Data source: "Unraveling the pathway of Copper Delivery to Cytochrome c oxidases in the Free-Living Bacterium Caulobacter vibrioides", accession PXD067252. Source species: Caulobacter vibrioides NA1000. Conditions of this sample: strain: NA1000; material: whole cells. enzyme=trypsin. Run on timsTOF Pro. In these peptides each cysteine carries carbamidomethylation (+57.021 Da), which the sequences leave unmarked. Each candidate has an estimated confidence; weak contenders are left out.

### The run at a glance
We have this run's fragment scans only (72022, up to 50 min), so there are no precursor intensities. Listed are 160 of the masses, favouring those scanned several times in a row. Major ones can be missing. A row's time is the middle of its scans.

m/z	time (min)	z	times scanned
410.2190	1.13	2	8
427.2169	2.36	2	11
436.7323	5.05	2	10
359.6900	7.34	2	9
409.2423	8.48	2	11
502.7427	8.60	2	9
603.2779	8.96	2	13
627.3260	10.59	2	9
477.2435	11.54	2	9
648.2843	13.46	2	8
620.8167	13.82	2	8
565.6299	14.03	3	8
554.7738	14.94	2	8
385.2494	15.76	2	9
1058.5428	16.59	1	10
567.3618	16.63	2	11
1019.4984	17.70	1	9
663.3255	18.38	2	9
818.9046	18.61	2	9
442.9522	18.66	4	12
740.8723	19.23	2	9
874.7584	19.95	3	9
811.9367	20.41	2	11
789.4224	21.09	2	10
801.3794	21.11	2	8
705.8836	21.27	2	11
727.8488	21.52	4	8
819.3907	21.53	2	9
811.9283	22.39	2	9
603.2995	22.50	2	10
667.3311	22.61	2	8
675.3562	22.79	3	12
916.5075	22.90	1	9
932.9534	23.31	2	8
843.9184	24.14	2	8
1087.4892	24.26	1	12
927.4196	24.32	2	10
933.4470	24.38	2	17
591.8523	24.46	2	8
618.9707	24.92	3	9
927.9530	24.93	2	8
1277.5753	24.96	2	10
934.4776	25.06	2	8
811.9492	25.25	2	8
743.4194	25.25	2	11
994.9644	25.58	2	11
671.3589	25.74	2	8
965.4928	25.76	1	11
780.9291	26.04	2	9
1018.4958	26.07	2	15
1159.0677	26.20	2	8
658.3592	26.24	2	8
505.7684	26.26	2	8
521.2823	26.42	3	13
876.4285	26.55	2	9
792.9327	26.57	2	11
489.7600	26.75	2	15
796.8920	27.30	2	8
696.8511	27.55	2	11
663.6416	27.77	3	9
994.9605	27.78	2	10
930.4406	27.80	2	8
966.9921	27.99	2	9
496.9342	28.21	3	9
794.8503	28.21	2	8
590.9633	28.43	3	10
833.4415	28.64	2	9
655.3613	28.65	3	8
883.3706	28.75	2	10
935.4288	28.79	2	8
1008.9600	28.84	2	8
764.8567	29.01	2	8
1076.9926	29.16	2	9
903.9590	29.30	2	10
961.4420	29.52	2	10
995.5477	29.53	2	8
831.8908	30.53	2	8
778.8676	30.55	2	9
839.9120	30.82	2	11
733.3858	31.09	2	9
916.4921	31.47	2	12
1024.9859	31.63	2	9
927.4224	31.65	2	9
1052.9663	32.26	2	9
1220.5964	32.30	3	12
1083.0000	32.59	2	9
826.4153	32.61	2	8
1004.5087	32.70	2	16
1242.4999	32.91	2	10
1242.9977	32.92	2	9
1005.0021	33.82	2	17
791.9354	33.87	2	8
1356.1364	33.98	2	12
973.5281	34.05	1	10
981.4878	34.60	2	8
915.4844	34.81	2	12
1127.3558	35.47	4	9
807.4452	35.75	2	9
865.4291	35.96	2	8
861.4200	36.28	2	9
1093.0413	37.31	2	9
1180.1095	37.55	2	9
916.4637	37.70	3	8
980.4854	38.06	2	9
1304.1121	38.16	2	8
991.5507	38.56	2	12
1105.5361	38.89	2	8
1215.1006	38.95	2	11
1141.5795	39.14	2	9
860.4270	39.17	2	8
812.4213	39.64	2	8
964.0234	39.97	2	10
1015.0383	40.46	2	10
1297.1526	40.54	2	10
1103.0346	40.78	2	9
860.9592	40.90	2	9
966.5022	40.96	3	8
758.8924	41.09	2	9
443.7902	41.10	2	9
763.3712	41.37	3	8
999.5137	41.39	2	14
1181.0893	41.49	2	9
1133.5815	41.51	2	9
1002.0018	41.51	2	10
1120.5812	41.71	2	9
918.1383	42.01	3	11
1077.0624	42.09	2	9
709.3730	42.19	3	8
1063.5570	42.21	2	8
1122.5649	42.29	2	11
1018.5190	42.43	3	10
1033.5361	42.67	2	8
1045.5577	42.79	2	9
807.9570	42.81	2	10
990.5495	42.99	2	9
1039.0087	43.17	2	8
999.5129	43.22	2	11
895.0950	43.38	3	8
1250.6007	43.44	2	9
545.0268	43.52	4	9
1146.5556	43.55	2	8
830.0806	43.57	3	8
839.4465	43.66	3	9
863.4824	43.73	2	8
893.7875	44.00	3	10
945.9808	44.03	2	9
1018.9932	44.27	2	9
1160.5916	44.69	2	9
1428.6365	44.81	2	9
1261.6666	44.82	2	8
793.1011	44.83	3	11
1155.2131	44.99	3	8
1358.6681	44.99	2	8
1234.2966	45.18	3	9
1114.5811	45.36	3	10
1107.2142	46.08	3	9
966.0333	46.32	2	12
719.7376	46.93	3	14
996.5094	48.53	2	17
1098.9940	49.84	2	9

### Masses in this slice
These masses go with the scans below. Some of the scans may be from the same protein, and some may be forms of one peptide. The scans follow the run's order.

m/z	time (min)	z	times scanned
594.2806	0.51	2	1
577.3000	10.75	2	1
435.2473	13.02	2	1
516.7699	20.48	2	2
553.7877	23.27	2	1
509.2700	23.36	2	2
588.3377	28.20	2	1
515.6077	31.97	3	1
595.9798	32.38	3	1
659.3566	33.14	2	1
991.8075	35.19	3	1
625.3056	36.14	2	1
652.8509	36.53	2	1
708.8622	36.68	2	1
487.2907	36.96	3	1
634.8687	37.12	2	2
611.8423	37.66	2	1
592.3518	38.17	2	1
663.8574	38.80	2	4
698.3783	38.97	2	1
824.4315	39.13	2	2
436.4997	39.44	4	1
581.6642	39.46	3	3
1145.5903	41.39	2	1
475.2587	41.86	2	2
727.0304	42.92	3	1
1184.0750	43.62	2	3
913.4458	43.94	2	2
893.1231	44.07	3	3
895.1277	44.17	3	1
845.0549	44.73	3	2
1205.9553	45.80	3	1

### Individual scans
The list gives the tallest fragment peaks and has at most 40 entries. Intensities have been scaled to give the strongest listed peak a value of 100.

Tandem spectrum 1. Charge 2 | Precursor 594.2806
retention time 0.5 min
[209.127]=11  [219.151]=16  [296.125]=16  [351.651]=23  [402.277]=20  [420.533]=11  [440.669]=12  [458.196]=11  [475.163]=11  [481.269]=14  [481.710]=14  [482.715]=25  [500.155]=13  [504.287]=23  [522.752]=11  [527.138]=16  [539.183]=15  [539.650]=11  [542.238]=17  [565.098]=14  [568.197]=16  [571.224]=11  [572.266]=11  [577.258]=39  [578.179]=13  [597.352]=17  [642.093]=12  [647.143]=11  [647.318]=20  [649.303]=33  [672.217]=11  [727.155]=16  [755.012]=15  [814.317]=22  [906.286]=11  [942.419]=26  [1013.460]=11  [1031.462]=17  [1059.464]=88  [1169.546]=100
Peptide: KPDQKDDDAR
Estimated confidence: high
Protein: histidine kinase (chvG, A0A0H3C4S8)
Assignments: b_2-NH3+ at 209.127; y_5++ at 296.125; y_6-NH3++ at 351.651; y_4-H2O+ at 458.196; y_8++ at 481.710; b_8+ at 942.419; b_9+ at 1013.460; y_9+ at 1059.464

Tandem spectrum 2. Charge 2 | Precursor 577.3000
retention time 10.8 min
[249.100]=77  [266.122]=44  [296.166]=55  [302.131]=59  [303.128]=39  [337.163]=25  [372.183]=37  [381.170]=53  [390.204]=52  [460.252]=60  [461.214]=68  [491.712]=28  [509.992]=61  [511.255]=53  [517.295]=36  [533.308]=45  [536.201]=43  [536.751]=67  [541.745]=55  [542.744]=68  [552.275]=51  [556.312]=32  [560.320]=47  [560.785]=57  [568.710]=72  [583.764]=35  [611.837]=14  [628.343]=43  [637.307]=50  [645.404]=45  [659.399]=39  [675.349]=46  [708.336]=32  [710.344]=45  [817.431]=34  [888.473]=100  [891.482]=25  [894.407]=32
Peptide: HQAGDKAALDK
Estimated confidence: very high
Protein: carbonic anhydrase (CCNA_03687, A0A0H3CE14)
Assignments: b_2-NH3+ at 249.100; b_2+ at 266.122; b_3+ at 337.163; int AGDK at 372.183; y_5+ at 517.295; b_6+ at 637.307; y_6+ at 645.404; b_7+ at 708.336; y_8+ at 817.431; y_9+ at 888.473

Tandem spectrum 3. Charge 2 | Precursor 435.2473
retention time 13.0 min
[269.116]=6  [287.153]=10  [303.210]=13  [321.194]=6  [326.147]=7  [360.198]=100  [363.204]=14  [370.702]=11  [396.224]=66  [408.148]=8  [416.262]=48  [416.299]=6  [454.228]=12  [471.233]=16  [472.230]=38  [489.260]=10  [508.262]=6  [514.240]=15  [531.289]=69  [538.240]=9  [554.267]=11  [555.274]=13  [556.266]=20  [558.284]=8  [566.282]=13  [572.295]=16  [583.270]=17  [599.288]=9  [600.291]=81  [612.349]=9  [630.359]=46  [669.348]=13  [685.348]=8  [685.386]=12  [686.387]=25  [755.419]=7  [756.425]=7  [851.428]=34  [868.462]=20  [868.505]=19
Peptide: (-17.03)-QKVDGAIR
Estimated confidence: high
Protein: Conserved membrane spanning protein (CCNA_01502, A0A0H3C885)
Assignments: b_3-H2O+ at 321.194; y_4+ at 416.262; b_4+ at 454.228; y_5+ at 531.289; y_6-H2O+ at 612.349; y_6+ at 630.359

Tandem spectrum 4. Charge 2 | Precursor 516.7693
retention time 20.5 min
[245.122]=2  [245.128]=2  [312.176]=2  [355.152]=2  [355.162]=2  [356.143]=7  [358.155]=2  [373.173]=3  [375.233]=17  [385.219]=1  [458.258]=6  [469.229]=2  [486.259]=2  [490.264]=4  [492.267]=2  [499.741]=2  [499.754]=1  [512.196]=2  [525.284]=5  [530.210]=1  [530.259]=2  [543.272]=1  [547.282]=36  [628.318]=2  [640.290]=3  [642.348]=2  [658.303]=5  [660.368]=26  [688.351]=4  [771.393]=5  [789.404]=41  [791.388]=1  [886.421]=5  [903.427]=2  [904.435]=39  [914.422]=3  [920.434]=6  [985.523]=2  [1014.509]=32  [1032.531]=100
Peptide: KDELGDLSR
Estimated confidence: very high
Protein: histidine kinase (chvG, A0A0H3C4S8)
Assignments: y_2-NH3+ at 245.122; b_3-H2O+ at 355.162; b_3-NH3+ at 356.143; b_3+ at 373.173; y_3+ at 375.233; a_4+ at 458.258; b_4-NH3+ at 469.229; b_4+ at 486.259; y_4+ at 490.264; y_5-NH3+ at 530.259; b_5+ at 543.272; y_5+ at 547.282; b_6-H2O+ at 640.290; y_6-H2O+ at 642.348; b_6+ at 658.303; y_6+ at 660.368; b_7+ at 771.393; y_7+ at 789.404; y_8-H2O+ at 886.421; y_8+ at 904.435; precursor+ at 1032.531

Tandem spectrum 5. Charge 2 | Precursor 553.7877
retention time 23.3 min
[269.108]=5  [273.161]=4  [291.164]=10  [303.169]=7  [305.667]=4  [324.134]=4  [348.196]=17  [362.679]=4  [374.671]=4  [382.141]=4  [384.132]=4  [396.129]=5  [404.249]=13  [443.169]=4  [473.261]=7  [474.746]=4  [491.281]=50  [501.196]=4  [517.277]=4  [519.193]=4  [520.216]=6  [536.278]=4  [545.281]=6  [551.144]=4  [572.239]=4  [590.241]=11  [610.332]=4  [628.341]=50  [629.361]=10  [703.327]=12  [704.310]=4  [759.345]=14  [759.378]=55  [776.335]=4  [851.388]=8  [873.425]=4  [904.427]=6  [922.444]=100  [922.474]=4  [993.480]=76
Peptide: IAYMHSLGSK
Estimated confidence: very high
Protein: Cytochrome c2 (CCNA_03030, A0A0H3CC26)
Assignments: int MH at 269.108; y_3+ at 291.164; y_6-H2O++ at 305.667; b_3+ at 348.196; y_4+ at 404.249; y_5+ at 491.281; y_6-H2O+ at 610.332; y_6+ at 628.341; b_6+ at 703.327; y_7+ at 759.378; b_8+ at 873.425; y_8-H2O+ at 904.427; y_8+ at 922.444; y_9+ at 993.480

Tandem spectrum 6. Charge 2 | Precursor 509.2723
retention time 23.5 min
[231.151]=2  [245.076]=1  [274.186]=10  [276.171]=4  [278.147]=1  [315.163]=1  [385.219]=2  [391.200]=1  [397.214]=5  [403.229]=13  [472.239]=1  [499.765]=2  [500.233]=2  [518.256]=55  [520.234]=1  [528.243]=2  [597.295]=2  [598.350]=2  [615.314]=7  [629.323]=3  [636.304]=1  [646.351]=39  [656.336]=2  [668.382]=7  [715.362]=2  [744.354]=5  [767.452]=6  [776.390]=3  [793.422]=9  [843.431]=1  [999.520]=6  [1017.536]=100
Peptide: (-18.01)-ELFKDEVR
Estimated confidence: moderate
Protein: GMP synthase [glutamine-hydrolyzing] (guaA, B8GVI7), if the peptide is right
Assignments: int DE at 245.076; y_2+ at 274.186; int FK at 276.171; y_5-NH3++ at 315.163; y_3-H2O+ at 385.219; int FKD at 391.200; y_6++ at 397.214; y_3+ at 403.229; int KDEV at 472.239; y_4+ at 518.256; b_5-H2O+ at 597.295; b_5+ at 615.314; y_5-NH3+ at 629.323; y_5+ at 646.351; b_6+ at 744.354; y_6-NH3+ at 776.390; y_6+ at 793.422; b_7+ at 843.431; precursor+ at 1017.536

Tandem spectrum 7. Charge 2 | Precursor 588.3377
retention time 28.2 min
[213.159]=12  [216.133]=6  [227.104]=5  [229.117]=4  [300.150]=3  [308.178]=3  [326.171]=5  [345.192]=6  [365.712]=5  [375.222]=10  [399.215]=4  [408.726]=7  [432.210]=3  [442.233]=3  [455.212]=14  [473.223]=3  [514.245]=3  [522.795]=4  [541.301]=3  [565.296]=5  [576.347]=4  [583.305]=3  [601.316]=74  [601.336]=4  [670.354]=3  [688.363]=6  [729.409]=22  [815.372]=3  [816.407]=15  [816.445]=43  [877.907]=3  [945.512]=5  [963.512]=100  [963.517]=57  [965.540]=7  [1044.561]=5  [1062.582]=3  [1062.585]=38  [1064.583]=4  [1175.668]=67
Peptide: IVFSKPEVEK
Estimated confidence: very high
Protein: Cytochrome c2 (CCNA_03030, A0A0H3CC26)
Assignments: b_2+ at 213.159; int SK at 216.133; int PE at 227.104; int EV at 229.117; int PEV at 326.171; y_3+ at 375.222; y_7++ at 408.726; int PEVE at 455.212; y_9-H2O++ at 522.795; y_5-H2O+ at 583.305; y_5+ at 601.316; y_6+ at 729.409; y_7+ at 816.445; y_8-H2O+ at 945.512; y_8+ at 963.517; y_9-H2O+ at 1044.561; y_9+ at 1062.582; precursor+ at 1175.668

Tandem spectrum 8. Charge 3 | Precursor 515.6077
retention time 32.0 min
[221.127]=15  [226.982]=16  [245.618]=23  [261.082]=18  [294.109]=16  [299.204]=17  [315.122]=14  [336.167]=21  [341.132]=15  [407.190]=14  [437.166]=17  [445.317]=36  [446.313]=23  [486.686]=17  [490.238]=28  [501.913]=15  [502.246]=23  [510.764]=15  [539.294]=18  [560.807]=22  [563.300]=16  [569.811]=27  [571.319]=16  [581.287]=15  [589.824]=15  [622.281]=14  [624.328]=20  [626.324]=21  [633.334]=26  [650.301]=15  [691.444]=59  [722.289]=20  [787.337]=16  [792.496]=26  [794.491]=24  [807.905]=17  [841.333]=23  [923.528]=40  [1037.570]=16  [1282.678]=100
Peptide: YVSGTNMTFVGLKK
Estimated confidence: very high
Protein: Cytochrome c2 (CCNA_03030, A0A0H3CC26)
Assignments: int GLK at 299.204; b_4+ at 407.190; y_4+ at 445.317; y_10-H2O++ at 560.807; y_10++ at 569.811; y_11-NH3++ at 589.824; b_6+ at 622.281; y_12-NH3++ at 633.334; y_6+ at 691.444; y_7+ at 792.496; y_8+ at 923.528; y_9+ at 1037.570; y_12+ at 1282.678

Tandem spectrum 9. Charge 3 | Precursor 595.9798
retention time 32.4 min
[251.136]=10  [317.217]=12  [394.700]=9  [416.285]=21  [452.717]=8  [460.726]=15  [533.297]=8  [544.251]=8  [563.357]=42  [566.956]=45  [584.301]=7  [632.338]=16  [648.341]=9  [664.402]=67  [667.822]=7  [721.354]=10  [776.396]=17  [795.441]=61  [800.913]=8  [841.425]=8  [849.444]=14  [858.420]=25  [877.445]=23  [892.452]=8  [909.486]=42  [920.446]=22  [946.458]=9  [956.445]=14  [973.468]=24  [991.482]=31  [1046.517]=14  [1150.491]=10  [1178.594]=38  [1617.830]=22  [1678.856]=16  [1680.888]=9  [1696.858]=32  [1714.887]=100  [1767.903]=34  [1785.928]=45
Peptide: AP(+15.99)GKYVSGTNMTFVGLK
Estimated confidence: very high
Protein: Cytochrome c2 (CCNA_03030, A0A0H3CC26)
Assignments: y_3+ at 317.217; y_4+ at 416.285; y_5+ at 563.357; b_6+ at 632.338; y_6+ at 664.402; b_8+ at 776.396; y_7+ at 795.441; y_16-NH3++ at 849.444; b_9+ at 877.445; y_8-NH3+ at 892.452; y_8+ at 909.486; b_10-H2O+ at 973.468; b_10+ at 991.482; y_16-H2O+ at 1696.858; y_16+ at 1714.887; precursor+ at 1785.928

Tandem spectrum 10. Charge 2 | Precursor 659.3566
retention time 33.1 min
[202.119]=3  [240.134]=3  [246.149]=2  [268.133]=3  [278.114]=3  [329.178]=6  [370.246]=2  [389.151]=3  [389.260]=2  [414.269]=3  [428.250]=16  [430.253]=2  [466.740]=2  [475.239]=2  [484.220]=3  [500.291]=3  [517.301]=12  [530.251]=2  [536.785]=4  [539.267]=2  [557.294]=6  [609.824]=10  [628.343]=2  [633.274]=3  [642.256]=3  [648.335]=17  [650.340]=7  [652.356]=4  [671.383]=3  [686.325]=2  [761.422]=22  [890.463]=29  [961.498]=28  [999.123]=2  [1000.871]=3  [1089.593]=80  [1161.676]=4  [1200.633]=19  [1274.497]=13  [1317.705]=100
Peptide: VEKAEIMEQIK
Estimated confidence: very high
Protein: UPF0335 protein CCNA_03428 (CCNA_03428, B8H4R9)
Assignments: y_3-H2O+ at 370.246; int MEQ at 389.151; b_4+ at 428.250; y_4+ at 517.301; y_9-NH3++ at 536.785; b_5+ at 557.294; y_10++ at 609.824; y_5+ at 648.335; y_6+ at 761.422; y_7+ at 890.463; y_8+ at 961.498; y_9+ at 1089.593; y_10-H2O+ at 1200.633; precursor+ at 1317.705

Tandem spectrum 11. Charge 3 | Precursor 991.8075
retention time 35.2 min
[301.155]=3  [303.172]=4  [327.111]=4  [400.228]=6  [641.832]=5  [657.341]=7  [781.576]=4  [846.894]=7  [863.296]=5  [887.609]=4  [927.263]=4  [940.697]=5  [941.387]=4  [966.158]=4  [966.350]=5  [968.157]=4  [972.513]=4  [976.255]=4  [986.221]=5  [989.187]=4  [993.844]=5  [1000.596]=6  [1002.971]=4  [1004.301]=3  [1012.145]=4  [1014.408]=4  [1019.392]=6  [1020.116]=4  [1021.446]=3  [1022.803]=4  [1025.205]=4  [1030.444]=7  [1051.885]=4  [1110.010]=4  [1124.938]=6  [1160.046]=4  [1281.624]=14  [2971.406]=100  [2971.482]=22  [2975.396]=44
Peptide: AEVVIAYQHNHDWEPNQADVPAWQR
Estimated confidence: low
Protein: Poly-gamma-glutamate capsule biosynthesis protein (CCNA_01697, A0A0H3C8K9), if the peptide is right
Assignments: y_2+ at 303.172; y_5+ at 657.341; b_14++ at 846.894; y_11+ at 1281.624

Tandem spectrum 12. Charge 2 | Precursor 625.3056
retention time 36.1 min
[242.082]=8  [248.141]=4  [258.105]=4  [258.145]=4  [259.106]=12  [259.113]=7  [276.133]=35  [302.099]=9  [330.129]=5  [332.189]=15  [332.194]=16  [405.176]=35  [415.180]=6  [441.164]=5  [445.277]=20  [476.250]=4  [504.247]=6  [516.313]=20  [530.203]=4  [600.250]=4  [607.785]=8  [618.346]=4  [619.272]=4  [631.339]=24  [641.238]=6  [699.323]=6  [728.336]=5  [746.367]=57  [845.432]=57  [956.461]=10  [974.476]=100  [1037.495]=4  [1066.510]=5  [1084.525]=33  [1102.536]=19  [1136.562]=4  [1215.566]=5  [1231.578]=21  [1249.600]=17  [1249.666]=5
Peptide: FQEVDDALGQK
Estimated confidence: very high
Protein: Malonyl CoA-acyl carrier protein transacylase (CCNA_01746, A0A0H3C853)
Assignments: a_2+ at 248.141; y_2-NH3+ at 258.145; b_2-NH3+ at 259.106; b_2+ at 276.133; int DDA at 302.099; int VDD at 330.129; y_3+ at 332.194; b_3+ at 405.176; int DDAL at 415.180; y_4+ at 445.277; a_4+ at 476.250; b_4+ at 504.247; y_5+ at 516.313; b_5+ at 619.272; y_6+ at 631.339; y_7+ at 746.367; y_8+ at 845.432; y_9-H2O+ at 956.461; y_9+ at 974.476; y_10-H2O+ at 1084.525; y_10+ at 1102.536; precursor+ at 1249.600

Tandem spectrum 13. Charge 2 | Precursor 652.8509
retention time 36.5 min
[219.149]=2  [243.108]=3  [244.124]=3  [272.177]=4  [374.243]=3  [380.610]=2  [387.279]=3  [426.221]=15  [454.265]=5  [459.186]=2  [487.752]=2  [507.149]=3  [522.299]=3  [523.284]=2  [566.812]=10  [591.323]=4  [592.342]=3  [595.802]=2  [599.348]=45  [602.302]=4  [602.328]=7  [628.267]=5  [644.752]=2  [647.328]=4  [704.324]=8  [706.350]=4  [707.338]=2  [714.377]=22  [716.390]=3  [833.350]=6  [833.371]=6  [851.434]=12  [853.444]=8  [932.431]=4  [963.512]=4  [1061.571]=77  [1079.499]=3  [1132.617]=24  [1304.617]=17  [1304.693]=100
Peptide: TAAPIHDPDVIR
Estimated confidence: very high
Protein: Malonyl CoA-acyl carrier protein transacylase (CCNA_01746, A0A0H3C853)
Assignments: b_3+ at 244.124; y_7++ at 426.221; b_5+ at 454.265; y_10++ at 566.812; b_6+ at 591.323; y_5+ at 599.348; y_11++ at 602.328; b_7+ at 706.350; y_6+ at 714.377; y_7+ at 851.434; y_9+ at 1061.571; y_10+ at 1132.617; precursor+ at 1304.693

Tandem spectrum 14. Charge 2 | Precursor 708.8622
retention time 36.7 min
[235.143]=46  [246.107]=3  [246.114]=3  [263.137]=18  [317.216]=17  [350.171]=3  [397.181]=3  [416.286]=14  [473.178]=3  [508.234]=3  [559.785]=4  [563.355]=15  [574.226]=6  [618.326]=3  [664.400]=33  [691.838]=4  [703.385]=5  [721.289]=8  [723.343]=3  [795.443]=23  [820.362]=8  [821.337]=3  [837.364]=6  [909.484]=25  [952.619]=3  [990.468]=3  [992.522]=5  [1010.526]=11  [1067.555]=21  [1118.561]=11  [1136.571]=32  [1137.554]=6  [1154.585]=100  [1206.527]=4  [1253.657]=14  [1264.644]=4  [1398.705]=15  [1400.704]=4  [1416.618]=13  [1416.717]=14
Compared with scan 8, the neutral mass is about 128.09 Da lighter. Moved by the same mass: scan 8's y_6+ to 563.355 (y_5+ here), y_7+ to 664.400 (y_6+ here), y_8+ to 795.443 (y_7+ here), y_9+ to 909.484 (y_8+ here), y_12+ to 1154.585 (y_11+ here).
Peptide: YVSGTNMTFVGLK
Estimated confidence: very high
Protein: Cytochrome c2 (CCNA_03030, A0A0H3CC26)
Assignments: a_2+ at 235.143; int SGT at 246.107; b_2+ at 263.137; y_3+ at 317.216; b_3+ at 350.171; y_4+ at 416.286; b_5+ at 508.234; y_5+ at 563.355; y_12-H2O++ at 618.326; y_6+ at 664.400; y_7+ at 795.443; y_8+ at 909.484; y_9-H2O+ at 992.522; y_9+ at 1010.526; y_10+ at 1067.555; y_11-H2O+ at 1136.571; y_11-NH3+ at 1137.554; y_11+ at 1154.585; y_12+ at 1253.657; precursor+ at 1416.717

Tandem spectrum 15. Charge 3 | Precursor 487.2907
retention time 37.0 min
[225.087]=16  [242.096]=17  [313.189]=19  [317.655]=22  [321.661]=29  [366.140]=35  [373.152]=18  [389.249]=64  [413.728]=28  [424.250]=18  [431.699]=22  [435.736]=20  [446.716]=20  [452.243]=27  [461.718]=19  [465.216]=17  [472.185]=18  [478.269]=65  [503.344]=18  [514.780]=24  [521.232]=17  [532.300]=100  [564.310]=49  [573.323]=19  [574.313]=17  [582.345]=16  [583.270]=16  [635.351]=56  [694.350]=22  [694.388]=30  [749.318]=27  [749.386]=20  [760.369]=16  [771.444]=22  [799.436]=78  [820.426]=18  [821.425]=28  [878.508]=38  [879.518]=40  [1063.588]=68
Peptide: LALVGQALIEHAPK
Estimated confidence: low
Protein: Poly-gamma-glutamate capsule biosynthesis protein (CCNA_01697, A0A0H3C8K9), if the peptide is right
Assignments: int QAL at 313.189; y_10++ at 532.300; y_11-NH3++ at 573.323; y_6+ at 694.388; y_8+ at 878.508; y_8+ 13C at 879.518; y_10+ at 1063.588

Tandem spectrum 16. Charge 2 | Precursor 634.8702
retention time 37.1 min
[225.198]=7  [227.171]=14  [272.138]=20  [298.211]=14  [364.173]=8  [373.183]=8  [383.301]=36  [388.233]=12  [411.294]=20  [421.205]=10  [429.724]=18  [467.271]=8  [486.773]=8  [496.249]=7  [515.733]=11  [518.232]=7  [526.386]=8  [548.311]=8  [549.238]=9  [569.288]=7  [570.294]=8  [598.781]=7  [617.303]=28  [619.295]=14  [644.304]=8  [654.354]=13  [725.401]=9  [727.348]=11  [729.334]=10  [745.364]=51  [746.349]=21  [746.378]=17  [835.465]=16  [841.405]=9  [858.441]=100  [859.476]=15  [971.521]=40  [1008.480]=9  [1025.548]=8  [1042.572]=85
Peptide: LLAILQNDVNR
Estimated confidence: very high
Protein: histidine kinase (chvG, A0A0H3C4S8)
Assignments: b_2+ at 227.171; y_2-NH3+ at 272.138; b_3+ at 298.211; y_6-H2O++ at 364.173; y_6++ at 373.183; a_4+ at 383.301; y_3+ at 388.233; b_4+ at 411.294; y_7-NH3++ at 421.205; y_7++ at 429.724; y_5+ at 617.303; y_6-H2O+ at 727.348; y_6+ at 745.364; y_7-NH3+ at 841.405; y_7+ at 858.441; y_8+ at 971.521; y_9-NH3+ at 1025.548; y_9+ at 1042.572

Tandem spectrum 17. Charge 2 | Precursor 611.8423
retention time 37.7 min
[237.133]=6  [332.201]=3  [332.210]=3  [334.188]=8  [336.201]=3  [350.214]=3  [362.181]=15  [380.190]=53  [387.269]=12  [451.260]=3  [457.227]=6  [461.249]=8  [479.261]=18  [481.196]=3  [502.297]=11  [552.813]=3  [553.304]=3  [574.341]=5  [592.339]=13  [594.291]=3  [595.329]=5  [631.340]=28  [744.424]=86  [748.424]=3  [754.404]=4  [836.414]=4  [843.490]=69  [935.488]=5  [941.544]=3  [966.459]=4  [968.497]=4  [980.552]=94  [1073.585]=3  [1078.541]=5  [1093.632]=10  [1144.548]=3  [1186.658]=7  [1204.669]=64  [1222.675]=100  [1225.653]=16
Peptide: ELHVLEDVLR
Estimated confidence: very high
Protein: RDD family membrane protein (CCNA_00604, A0A0H3C5U9)
Assignments: int HV at 237.133; b_3-H2O+ at 362.181; b_3+ at 380.190; y_3+ at 387.269; int VLED at 457.227; b_4-H2O+ at 461.249; b_4+ at 479.261; y_4+ at 502.297; b_5-H2O+ at 574.341; b_5+ at 592.339; y_5+ at 631.340; y_6+ at 744.424; b_7+ at 836.414; y_7+ at 843.490; b_8+ at 935.488; y_8+ at 980.552; y_9+ at 1093.632; precursor+ at 1222.675

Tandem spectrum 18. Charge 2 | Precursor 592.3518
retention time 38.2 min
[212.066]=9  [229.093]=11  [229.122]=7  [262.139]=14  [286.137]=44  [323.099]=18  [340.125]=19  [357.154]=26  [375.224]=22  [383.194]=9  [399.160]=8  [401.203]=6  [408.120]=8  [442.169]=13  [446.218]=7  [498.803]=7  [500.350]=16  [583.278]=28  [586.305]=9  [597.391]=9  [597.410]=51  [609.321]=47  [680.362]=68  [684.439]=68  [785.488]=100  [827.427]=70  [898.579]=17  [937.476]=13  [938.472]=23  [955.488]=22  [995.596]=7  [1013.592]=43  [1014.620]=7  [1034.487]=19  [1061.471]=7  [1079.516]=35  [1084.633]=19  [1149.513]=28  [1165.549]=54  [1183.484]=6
Peptide: VADLTSPLVLR
Estimated confidence: very high
Protein: Periplasmic multidrug efflux lipoprotein (CCNA_03218, A0A0H3CCK1)
Assignments: b_3+ at 286.137; int ADLT at 401.203; y_4+ at 500.350; y_5+ at 597.410; y_6+ at 684.439; y_7+ at 785.488; y_8+ at 898.579; y_9-H2O+ at 995.596; y_9+ at 1013.592; y_10+ at 1084.633

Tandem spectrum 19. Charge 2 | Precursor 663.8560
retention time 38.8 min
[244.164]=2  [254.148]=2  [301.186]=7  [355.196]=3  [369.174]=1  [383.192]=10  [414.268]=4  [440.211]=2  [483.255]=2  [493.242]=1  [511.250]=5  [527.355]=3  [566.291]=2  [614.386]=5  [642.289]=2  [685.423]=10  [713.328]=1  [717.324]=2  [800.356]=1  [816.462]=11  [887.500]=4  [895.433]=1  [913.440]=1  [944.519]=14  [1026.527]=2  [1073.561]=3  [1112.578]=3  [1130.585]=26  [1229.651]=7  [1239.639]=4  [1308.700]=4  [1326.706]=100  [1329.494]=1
Peptide: PVGEGAMASLIGPK
Estimated confidence: very high
Protein: Malonyl CoA-acyl carrier protein transacylase (CCNA_01746, A0A0H3C853)
Assignments: y_2+ at 244.164; b_3+ at 254.148; y_3+ at 301.186; a_4+ at 355.196; b_4+ at 383.192; y_4+ at 414.268; b_5+ at 440.211; a_6+ at 483.255; b_6-H2O+ at 493.242; b_6+ at 511.250; y_5+ at 527.355; y_6+ at 614.386; b_7+ at 642.289; y_7+ at 685.423; b_8+ at 713.328; b_9+ at 800.356; y_8+ at 816.462; y_9+ at 887.500; b_10-H2O+ at 895.433; b_10+ at 913.440; y_10+ at 944.519; b_11+ at 1026.527; y_11+ at 1073.561; y_12-H2O+ at 1112.578; y_12+ at 1130.585; y_13+ at 1229.651; precursor+ at 1326.706

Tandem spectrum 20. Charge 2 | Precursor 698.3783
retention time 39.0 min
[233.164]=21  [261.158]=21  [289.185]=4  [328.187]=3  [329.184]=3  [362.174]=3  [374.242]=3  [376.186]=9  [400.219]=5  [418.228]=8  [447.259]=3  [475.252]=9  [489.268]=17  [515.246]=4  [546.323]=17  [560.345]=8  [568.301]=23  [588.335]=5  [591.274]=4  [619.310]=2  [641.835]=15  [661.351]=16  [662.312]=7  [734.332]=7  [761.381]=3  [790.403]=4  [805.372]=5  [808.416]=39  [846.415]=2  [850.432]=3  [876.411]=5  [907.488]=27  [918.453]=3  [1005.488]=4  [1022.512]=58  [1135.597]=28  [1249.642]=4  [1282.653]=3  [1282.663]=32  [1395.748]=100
Peptide: LFIDVFDKEAAK
Estimated confidence: very high
Protein: GMP synthase [glutamine-hydrolyzing] (guaA, B8GVI7)
Assignments: a_2+ at 233.164; b_2+ at 261.158; y_3+ at 289.185; int IDV at 328.187; b_3+ at 374.242; int FID at 376.186; y_4-H2O+ at 400.219; y_4+ at 418.228; int FIDV at 475.252; b_4+ at 489.268; y_5+ at 546.323; a_5+ at 560.345; y_10++ at 568.301; b_5+ at 588.335; y_11++ at 641.835; y_6+ at 661.351; y_7-H2O+ at 790.403; y_7+ at 808.416; b_7+ at 850.432; y_8+ at 907.488; y_9-NH3+ at 1005.488; y_9+ at 1022.512; y_10+ at 1135.597; b_11+ at 1249.642; y_11+ at 1282.663; precursor+ at 1395.748

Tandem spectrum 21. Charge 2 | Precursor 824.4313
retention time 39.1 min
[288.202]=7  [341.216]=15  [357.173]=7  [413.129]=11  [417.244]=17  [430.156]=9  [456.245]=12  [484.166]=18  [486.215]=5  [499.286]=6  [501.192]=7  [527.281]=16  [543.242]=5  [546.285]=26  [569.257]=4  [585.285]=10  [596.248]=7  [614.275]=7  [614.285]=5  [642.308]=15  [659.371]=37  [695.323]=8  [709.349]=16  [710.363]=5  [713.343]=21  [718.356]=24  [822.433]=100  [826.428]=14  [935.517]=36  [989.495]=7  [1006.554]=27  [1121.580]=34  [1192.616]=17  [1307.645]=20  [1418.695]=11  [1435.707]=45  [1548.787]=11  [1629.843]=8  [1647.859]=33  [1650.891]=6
Peptide: VLQDADAIYLEEIR
Estimated confidence: very high
Protein: GMP synthase [glutamine-hydrolyzing] (guaA, B8GVI7)
Assignments: y_2+ at 288.202; b_3+ at 341.216; int LQD at 357.173; y_3+ at 417.244; int QDAD at 430.156; b_4+ at 456.245; a_5+ at 499.286; b_5+ at 527.281; y_4+ at 546.285; b_6+ at 642.308; y_5+ at 659.371; y_12-H2O++ at 709.349; b_7+ at 713.343; y_12++ at 718.356; y_6+ at 822.433; b_8+ at 826.428; y_7+ at 935.517; b_9+ at 989.495; y_8+ at 1006.554; y_9+ at 1121.580; y_10+ at 1192.616; y_11+ at 1307.645; y_12+ at 1435.707; y_13+ at 1548.787; precursor+ at 1647.859

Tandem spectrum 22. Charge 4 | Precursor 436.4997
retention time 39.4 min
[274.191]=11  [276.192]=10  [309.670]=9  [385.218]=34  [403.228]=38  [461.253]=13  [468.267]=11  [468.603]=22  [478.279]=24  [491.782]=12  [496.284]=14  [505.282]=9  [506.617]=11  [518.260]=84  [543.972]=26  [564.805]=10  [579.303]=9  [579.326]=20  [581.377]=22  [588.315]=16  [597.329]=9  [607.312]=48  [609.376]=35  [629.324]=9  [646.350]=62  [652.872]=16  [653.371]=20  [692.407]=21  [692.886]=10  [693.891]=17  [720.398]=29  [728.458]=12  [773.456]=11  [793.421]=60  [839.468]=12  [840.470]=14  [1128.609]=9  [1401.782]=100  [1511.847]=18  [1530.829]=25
Peptide: LVEPLRELFKDEVR
Estimated confidence: very high
Protein: GMP synthase [glutamine-hydrolyzing] (guaA, B8GVI7)
Assignments: y_2+ at 274.191; y_3-H2O+ at 385.218; y_3+ at 403.228; y_4+ at 518.260; y_13+++ at 543.972; int PLREL at 609.376; y_5-NH3+ at 629.324; y_5+ at 646.350; y_10++ at 652.872; y_10++ 13C at 653.371; y_11-NH3++ at 692.886; y_6+ at 793.421; y_11+ at 1401.782; y_12+ at 1530.829

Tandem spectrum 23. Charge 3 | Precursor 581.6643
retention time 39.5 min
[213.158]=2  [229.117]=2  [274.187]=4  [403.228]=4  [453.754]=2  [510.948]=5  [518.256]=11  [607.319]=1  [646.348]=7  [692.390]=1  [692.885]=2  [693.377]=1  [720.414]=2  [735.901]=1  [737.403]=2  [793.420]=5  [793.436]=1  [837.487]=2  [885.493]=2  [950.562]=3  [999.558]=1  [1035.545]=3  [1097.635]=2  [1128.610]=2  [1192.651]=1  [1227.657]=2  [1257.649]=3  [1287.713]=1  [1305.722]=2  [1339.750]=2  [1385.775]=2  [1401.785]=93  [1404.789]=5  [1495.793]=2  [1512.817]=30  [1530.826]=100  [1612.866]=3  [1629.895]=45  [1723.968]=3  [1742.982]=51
Same neutral mass as scan 22, at another charge and at about the same time. The peaks in common include that scan's y_2+, y_3+, y_4+, y_5+, y_6+, y_11+ and y_12+.
Peptide: LVEPLRELFKDEVR
Estimated confidence: very high
Protein: GMP synthase [glutamine-hydrolyzing] (guaA, B8GVI7)
Assignments: b_2+ at 213.158; int VE at 229.117; y_2+ at 274.187; y_3+ at 403.228; y_7++ at 453.754; y_12+++ at 510.948; y_4+ at 518.256; y_5+ at 646.348; y_11-H2O++ at 692.390; y_11-NH3++ at 692.885; y_6+ at 793.420; b_7+ at 837.487; b_8+ at 950.562; y_8+ at 1035.545; b_9+ at 1097.635; y_10-NH3+ at 1287.713; y_11+ at 1401.785; y_12-H2O+ at 1512.817; y_12+ at 1530.826; y_13-NH3+ at 1612.866; y_13+ at 1629.895; precursor+ at 1742.982

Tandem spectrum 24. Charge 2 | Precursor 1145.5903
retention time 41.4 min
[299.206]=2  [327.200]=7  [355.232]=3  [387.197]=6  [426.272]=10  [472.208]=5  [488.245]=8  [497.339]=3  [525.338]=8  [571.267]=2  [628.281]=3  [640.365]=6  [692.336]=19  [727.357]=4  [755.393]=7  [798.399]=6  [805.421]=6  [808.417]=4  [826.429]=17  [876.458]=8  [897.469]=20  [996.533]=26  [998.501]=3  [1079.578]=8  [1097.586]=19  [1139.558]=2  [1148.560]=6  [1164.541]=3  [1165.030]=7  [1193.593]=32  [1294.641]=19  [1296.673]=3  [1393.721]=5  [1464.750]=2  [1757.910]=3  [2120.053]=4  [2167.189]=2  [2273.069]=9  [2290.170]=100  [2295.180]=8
Peptide: AVGVVVDDAAVTPGYAIGFTPDR
Estimated confidence: very high
Protein: Conserved membrane spanning protein (CCNA_01502, A0A0H3C885)
Assignments: a_4+ at 299.206; b_4+ at 327.200; int VGVV at 355.232; y_3+ at 387.197; b_5+ at 426.272; y_4+ at 488.245; b_6+ at 525.338; b_7+ at 640.365; y_6+ at 692.336; b_8+ at 755.393; y_7+ at 805.421; b_9-H2O+ at 808.417; b_9+ at 826.429; y_8+ at 876.458; b_10+ at 897.469; b_11+ at 996.533; b_12-H2O+ at 1079.578; b_12+ at 1097.586; y_11+ at 1193.593; y_12+ at 1294.641; y_13+ at 1393.721; y_14+ at 1464.750; y_21+ at 2120.053; precursor+ at 2290.170

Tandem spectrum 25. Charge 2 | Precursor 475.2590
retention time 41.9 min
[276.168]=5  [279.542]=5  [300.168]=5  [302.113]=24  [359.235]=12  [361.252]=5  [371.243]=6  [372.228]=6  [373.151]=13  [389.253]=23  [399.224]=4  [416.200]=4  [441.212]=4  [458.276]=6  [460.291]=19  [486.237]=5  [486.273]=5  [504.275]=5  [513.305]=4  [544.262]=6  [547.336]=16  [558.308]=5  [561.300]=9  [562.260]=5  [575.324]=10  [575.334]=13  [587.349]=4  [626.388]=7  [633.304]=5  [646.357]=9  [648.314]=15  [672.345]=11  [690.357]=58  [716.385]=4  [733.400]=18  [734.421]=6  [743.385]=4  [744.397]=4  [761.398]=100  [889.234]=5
Peptide: not identified

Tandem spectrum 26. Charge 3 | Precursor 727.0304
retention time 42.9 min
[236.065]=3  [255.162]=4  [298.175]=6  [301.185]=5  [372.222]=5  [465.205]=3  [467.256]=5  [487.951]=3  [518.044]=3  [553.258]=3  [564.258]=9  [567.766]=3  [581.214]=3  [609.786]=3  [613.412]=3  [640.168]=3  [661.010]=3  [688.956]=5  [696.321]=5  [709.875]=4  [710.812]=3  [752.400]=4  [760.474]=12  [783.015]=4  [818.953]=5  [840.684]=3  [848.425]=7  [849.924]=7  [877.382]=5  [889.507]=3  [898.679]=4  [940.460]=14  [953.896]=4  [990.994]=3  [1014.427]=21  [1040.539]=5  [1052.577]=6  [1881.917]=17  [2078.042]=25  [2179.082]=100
Peptide: TPVWDYDHLYEFLKAPGK
Estimated confidence: very high
Protein: Cytochrome c2 (CCNA_03030, A0A0H3CC26)
Assignments: b_3+ at 298.175; y_3+ at 301.185; y_4+ at 372.222; b_9++ at 564.258; y_6+ at 613.412; y_7+ at 760.474; y_14++ at 848.425; b_7+ at 877.382; y_8+ at 889.507; y_16++ at 990.994; b_8+ at 1014.427; y_9+ at 1052.577; y_15+ at 1881.917; y_17+ at 2078.042; precursor+ at 2179.082

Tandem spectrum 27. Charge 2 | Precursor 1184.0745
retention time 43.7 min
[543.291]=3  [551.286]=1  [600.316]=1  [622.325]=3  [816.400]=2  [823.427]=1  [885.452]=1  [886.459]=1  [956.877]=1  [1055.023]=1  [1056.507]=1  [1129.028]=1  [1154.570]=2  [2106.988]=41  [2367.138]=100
Peptide: IFPGQGSQSVGMGADLAEAFSAAR
Estimated confidence: low
Protein: Malonyl CoA-acyl carrier protein transacylase (CCNA_01746, A0A0H3C853), if the peptide is right
Assignments: b_5+ at 543.291; y_5+ at 551.286; b_6+ at 600.316; y_6+ at 622.325; y_22+ at 2106.988; precursor+ at 2367.138

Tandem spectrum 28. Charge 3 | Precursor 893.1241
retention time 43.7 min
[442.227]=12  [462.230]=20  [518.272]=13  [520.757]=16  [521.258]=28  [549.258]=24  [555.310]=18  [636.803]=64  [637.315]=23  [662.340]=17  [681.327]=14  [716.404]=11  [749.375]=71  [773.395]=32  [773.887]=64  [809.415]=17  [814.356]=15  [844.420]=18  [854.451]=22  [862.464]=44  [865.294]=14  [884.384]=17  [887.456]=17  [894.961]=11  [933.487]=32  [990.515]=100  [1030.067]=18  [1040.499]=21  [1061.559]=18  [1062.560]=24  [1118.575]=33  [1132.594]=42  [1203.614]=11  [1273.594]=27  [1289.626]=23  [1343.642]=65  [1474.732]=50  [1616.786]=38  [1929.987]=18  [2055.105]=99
Peptide: AAFVAGHSLGEYSALAAAGAISLSDTAR
Estimated confidence: high
Protein: Malonyl CoA-acyl carrier protein transacylase (CCNA_01746, A0A0H3C853)
Assignments: y_4+ at 462.230; b_11++ at 520.757; y_5+ at 549.258; b_13-H2O++ at 636.803; y_6+ at 662.340; b_14++ at 681.327; y_7+ at 749.375; b_16++ at 773.395; b_18++ at 844.420; b_9+ at 854.451; y_8+ at 862.464; precursor-NH3+++ at 887.456; y_9+ at 933.487; y_10+ at 990.515; b_11+ at 1040.499; y_11+ at 1061.559; y_12+ at 1132.594; y_13+ at 1203.614; b_14-H2O+ at 1343.642; b_15+ at 1474.732; b_17+ at 1616.786

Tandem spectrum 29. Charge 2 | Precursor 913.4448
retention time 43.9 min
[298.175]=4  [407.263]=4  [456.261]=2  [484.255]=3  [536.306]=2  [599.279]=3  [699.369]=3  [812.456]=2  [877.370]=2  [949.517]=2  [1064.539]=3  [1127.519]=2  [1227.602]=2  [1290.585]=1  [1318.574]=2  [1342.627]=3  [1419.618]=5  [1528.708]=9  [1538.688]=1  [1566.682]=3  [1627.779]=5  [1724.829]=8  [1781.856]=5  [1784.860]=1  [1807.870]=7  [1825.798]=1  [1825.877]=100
Against scan 26, this peptide measures about 353.19 Da lighter. Shared peaks include scan 26's b_3+ and b_7+. Moved by the same mass: scan 26's y_8+ to 536.306 (y_4+ here), y_9+ to 699.369 (y_5+ here), y_15+ to 1528.708 (y_11+ here), y_17+ to 1724.829 (y_13+ here).
Peptide: TPVWDYDHLYEFLK
Estimated confidence: very high
Protein: Cytochrome c2 (CCNA_03030, A0A0H3CC26)
Assignments: b_3+ at 298.175; y_3+ at 407.263; a_4+ at 456.261; b_4+ at 484.255; y_4+ at 536.306; b_5+ at 599.279; y_5+ at 699.369; y_6+ at 812.456; b_7+ at 877.370; y_7+ at 949.517; y_8+ at 1064.539; b_9+ at 1127.519; y_9+ at 1227.602; b_10+ at 1290.585; y_10+ at 1342.627; b_11+ at 1419.618; y_11+ at 1528.708; a_12+ at 1538.688; b_12+ at 1566.682; y_12+ at 1627.779; y_13+ at 1724.829; precursor+ at 1825.877

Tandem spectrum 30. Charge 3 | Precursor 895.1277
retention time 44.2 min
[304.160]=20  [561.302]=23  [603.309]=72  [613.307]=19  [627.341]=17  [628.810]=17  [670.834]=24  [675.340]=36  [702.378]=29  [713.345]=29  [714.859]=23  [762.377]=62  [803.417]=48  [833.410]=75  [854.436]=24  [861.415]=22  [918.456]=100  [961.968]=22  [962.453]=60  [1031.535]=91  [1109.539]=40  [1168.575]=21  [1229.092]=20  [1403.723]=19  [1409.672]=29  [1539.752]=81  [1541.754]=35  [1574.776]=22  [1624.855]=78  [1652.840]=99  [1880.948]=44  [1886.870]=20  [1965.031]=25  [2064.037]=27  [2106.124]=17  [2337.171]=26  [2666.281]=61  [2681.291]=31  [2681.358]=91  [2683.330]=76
Peptide: LLATANNHAFDLGSGGILDTVDAIER
Estimated confidence: high
Protein: Poly-gamma-glutamate capsule biosynthesis protein (CCNA_01697, A0A0H3C8K9)
Assignments: y_2+ at 304.160; y_5+ at 603.309; y_6+ at 702.378; y_7+ at 803.417; y_8+ at 918.456; y_9+ at 1031.535; b_11+ at 1168.575; y_24++ at 1229.092; b_16+ at 1539.752; b_17+ at 1652.840; b_19+ at 1880.948; b_21-NH3+ at 2064.037
Apparently also in the isolation window: TFHIGGTAQVAEQSFFEASNEGTVR, charge 3, m/z 895.09; its peaks: y_5+ at 561.302; b_6+ at 613.307; y_6+ at 675.340; y_7+ at 762.377; y_8+ at 833.410; y_9+ at 962.453

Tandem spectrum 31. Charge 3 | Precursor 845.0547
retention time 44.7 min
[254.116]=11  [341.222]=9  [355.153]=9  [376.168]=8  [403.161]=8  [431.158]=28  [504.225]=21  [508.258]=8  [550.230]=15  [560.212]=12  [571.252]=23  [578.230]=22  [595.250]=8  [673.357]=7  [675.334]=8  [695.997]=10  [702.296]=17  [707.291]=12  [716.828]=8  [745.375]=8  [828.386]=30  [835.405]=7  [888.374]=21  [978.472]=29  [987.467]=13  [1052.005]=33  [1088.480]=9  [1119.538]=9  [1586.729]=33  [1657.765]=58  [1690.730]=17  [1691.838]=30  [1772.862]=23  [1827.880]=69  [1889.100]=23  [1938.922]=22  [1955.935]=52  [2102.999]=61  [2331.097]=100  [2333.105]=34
Peptide: DSPMFQGLAGVGGVETVWMSHGDR
Estimated confidence: high
Protein: GMP synthase [glutamine-hydrolyzing] (guaA, B8GVI7)
Assignments: int PMF at 376.168; a_4+ at 403.161; b_4+ at 431.158; int PMFQ at 504.225; a_5+ at 550.230; b_5-H2O+ at 560.212; y_5+ at 571.252; b_5+ at 578.230; y_6+ at 702.296; y_7+ at 888.374; y_19++ at 978.472; y_20++ at 1052.005; y_9+ at 1088.480; y_15+ at 1586.729; y_16+ at 1657.765; y_18+ at 1827.880; y_19-NH3+ at 1938.922; y_19+ at 1955.935; y_20+ at 2102.999; y_22+ at 2331.097

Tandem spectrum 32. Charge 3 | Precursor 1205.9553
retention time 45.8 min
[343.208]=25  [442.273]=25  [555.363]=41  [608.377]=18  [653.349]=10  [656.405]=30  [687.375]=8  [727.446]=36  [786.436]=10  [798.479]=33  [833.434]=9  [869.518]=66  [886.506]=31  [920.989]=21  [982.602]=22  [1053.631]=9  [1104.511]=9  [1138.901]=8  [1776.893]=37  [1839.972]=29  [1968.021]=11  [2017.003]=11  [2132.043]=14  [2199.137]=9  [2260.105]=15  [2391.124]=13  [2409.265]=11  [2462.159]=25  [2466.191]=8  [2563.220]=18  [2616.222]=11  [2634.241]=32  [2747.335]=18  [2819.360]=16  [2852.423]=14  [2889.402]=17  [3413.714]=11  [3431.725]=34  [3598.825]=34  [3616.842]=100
Peptide: AIPLNVSAPFHCPLMQPAADEMATALAAATIVAPR
Estimated confidence: high
Protein: Malonyl CoA-acyl carrier protein transacylase (CCNA_01746, A0A0H3C853)
Assignments: y_3+ at 343.208; y_4+ at 442.273; y_5+ at 555.363; b_6+ at 608.377; y_6+ at 656.405; y_7+ at 727.446; y_8+ at 798.479; y_9+ at 869.518; y_10+ at 982.602; y_11+ at 1053.631; b_16+ at 1776.893; y_19+ at 1839.972; y_20+ at 1968.021; b_21+ at 2260.105; b_22+ at 2391.124; b_23+ at 2462.159; b_24+ at 2563.220; b_25-H2O+ at 2616.222; b_25+ at 2634.241; b_26+ at 2747.335; b_28+ at 2889.402; y_33-H2O+ at 3413.714; y_33+ at 3431.725

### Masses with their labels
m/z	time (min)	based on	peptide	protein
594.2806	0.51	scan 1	KPDQKDDDAR	chvG
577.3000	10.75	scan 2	HQAGDKAALDK	carbonic anhydrase (A0A0H3CE14)
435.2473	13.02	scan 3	(-17.03)-QKVDGAIR	Conserved membrane spanning protein (A0A0H3C885)
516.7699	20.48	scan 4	KDELGDLSR	chvG
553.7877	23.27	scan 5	IAYMHSLGSK	Cytochrome c2 (A0A0H3CC26)
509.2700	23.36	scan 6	(-18.01)-ELFKDEVR (uncertain)	guaA, if the peptide is right
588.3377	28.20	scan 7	IVFSKPEVEK	Cytochrome c2 (A0A0H3CC26)
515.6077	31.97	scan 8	YVSGTNMTFVGLKK	Cytochrome c2 (A0A0H3CC26)
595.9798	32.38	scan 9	AP(+15.99)GKYVSGTNMTFVGLK	Cytochrome c2 (A0A0H3CC26)
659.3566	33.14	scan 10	VEKAEIMEQIK	CCNA_03428
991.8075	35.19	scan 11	AEVVIAYQHNHDWEPNQADVPAWQR (uncertain)	Poly-gamma-glutamate capsule biosynthesis protein (A0A0H3C8K9), if the peptide is right
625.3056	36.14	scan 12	FQEVDDALGQK	Malonyl CoA-acyl carrier protein transacylase (A0A0H3C853)
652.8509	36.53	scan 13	TAAPIHDPDVIR	Malonyl CoA-acyl carrier protein transacylase (A0A0H3C853)
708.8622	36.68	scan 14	YVSGTNMTFVGLK	Cytochrome c2 (A0A0H3CC26)
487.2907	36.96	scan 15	LALVGQALIEHAPK (uncertain)	Poly-gamma-glutamate capsule biosynthesis protein (A0A0H3C8K9), if the peptide is right
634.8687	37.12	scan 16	LLAILQNDVNR	chvG
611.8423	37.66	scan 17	ELHVLEDVLR	RDD family membrane protein (A0A0H3C5U9)
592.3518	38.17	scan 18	VADLTSPLVLR	Periplasmic multidrug efflux lipoprotein (A0A0H3CCK1)
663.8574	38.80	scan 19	PVGEGAMASLIGPK	Malonyl CoA-acyl carrier protein transacylase (A0A0H3C853)
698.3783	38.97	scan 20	LFIDVFDKEAAK	guaA
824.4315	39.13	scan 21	VLQDADAIYLEEIR	guaA
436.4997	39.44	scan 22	LVEPLRELFKDEVR	guaA
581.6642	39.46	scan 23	LVEPLRELFKDEVR	guaA
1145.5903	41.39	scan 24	AVGVVVDDAAVTPGYAIGFTPDR	Conserved membrane spanning protein (A0A0H3C885)
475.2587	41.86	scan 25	unlabelled	-
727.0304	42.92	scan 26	TPVWDYDHLYEFLKAPGK	Cytochrome c2 (A0A0H3CC26)
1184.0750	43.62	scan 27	IFPGQGSQSVGMGADLAEAFSAAR (uncertain)	Malonyl CoA-acyl carrier protein transacylase (A0A0H3C853), if the peptide is right
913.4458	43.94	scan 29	TPVWDYDHLYEFLK	Cytochrome c2 (A0A0H3CC26)
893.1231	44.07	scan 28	AAFVAGHSLGEYSALAAAGAISLSDTAR	Malonyl CoA-acyl carrier protein transacylase (A0A0H3C853)
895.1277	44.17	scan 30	LLATANNHAFDLGSGGILDTVDAIER	Poly-gamma-glutamate capsule biosynthesis protein (A0A0H3C8K9)
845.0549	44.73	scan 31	DSPMFQGLAGVGGVETVWMSHGDR	guaA
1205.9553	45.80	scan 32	AIPLNVSAPFHCPLMQPAADEMATALAAATIVAPR	Malonyl CoA-acyl carrier protein transacylase (A0A0H3C853)

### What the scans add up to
- Scans 1, 4 and 16: 3 peptides of histidine kinase (chvG, A0A0H3C4S8). These scans cover residues 138-147, 276-284 and 337-347 of its 534 residues.
- Scans 3 and 24: 2 peptides of Conserved membrane spanning protein (CCNA_01502, A0A0H3C885). These scans cover residues 37-59 and 139-146 of its 314 residues.
- Scans 5, 7, 8, 9, 14, 26 and 29: 7 peptides of Cytochrome c2 (CCNA_03030, A0A0H3CC26). These scans cover residues 29-38, 126-157 and 165-174 of its 228 residues.
- Scans 12, 13, 19, 28 and 32: 5 peptides of Malonyl CoA-acyl carrier protein transacylase (CCNA_01746, A0A0H3C853). These scans cover residues 32-42, 87-114, 128-141, 194-228 and 236-247 of its 314 residues. Scan 27 may belong here too.
- Scans 20, 21, 22, 23 and 31: 4 peptides of GMP synthase [glutamine-hydrolyzing] (guaA, B8GVI7). These scans cover residues 118-141, 309-320, 367-380 and 418-431 of its 520 residues. Scan 6 may belong here too.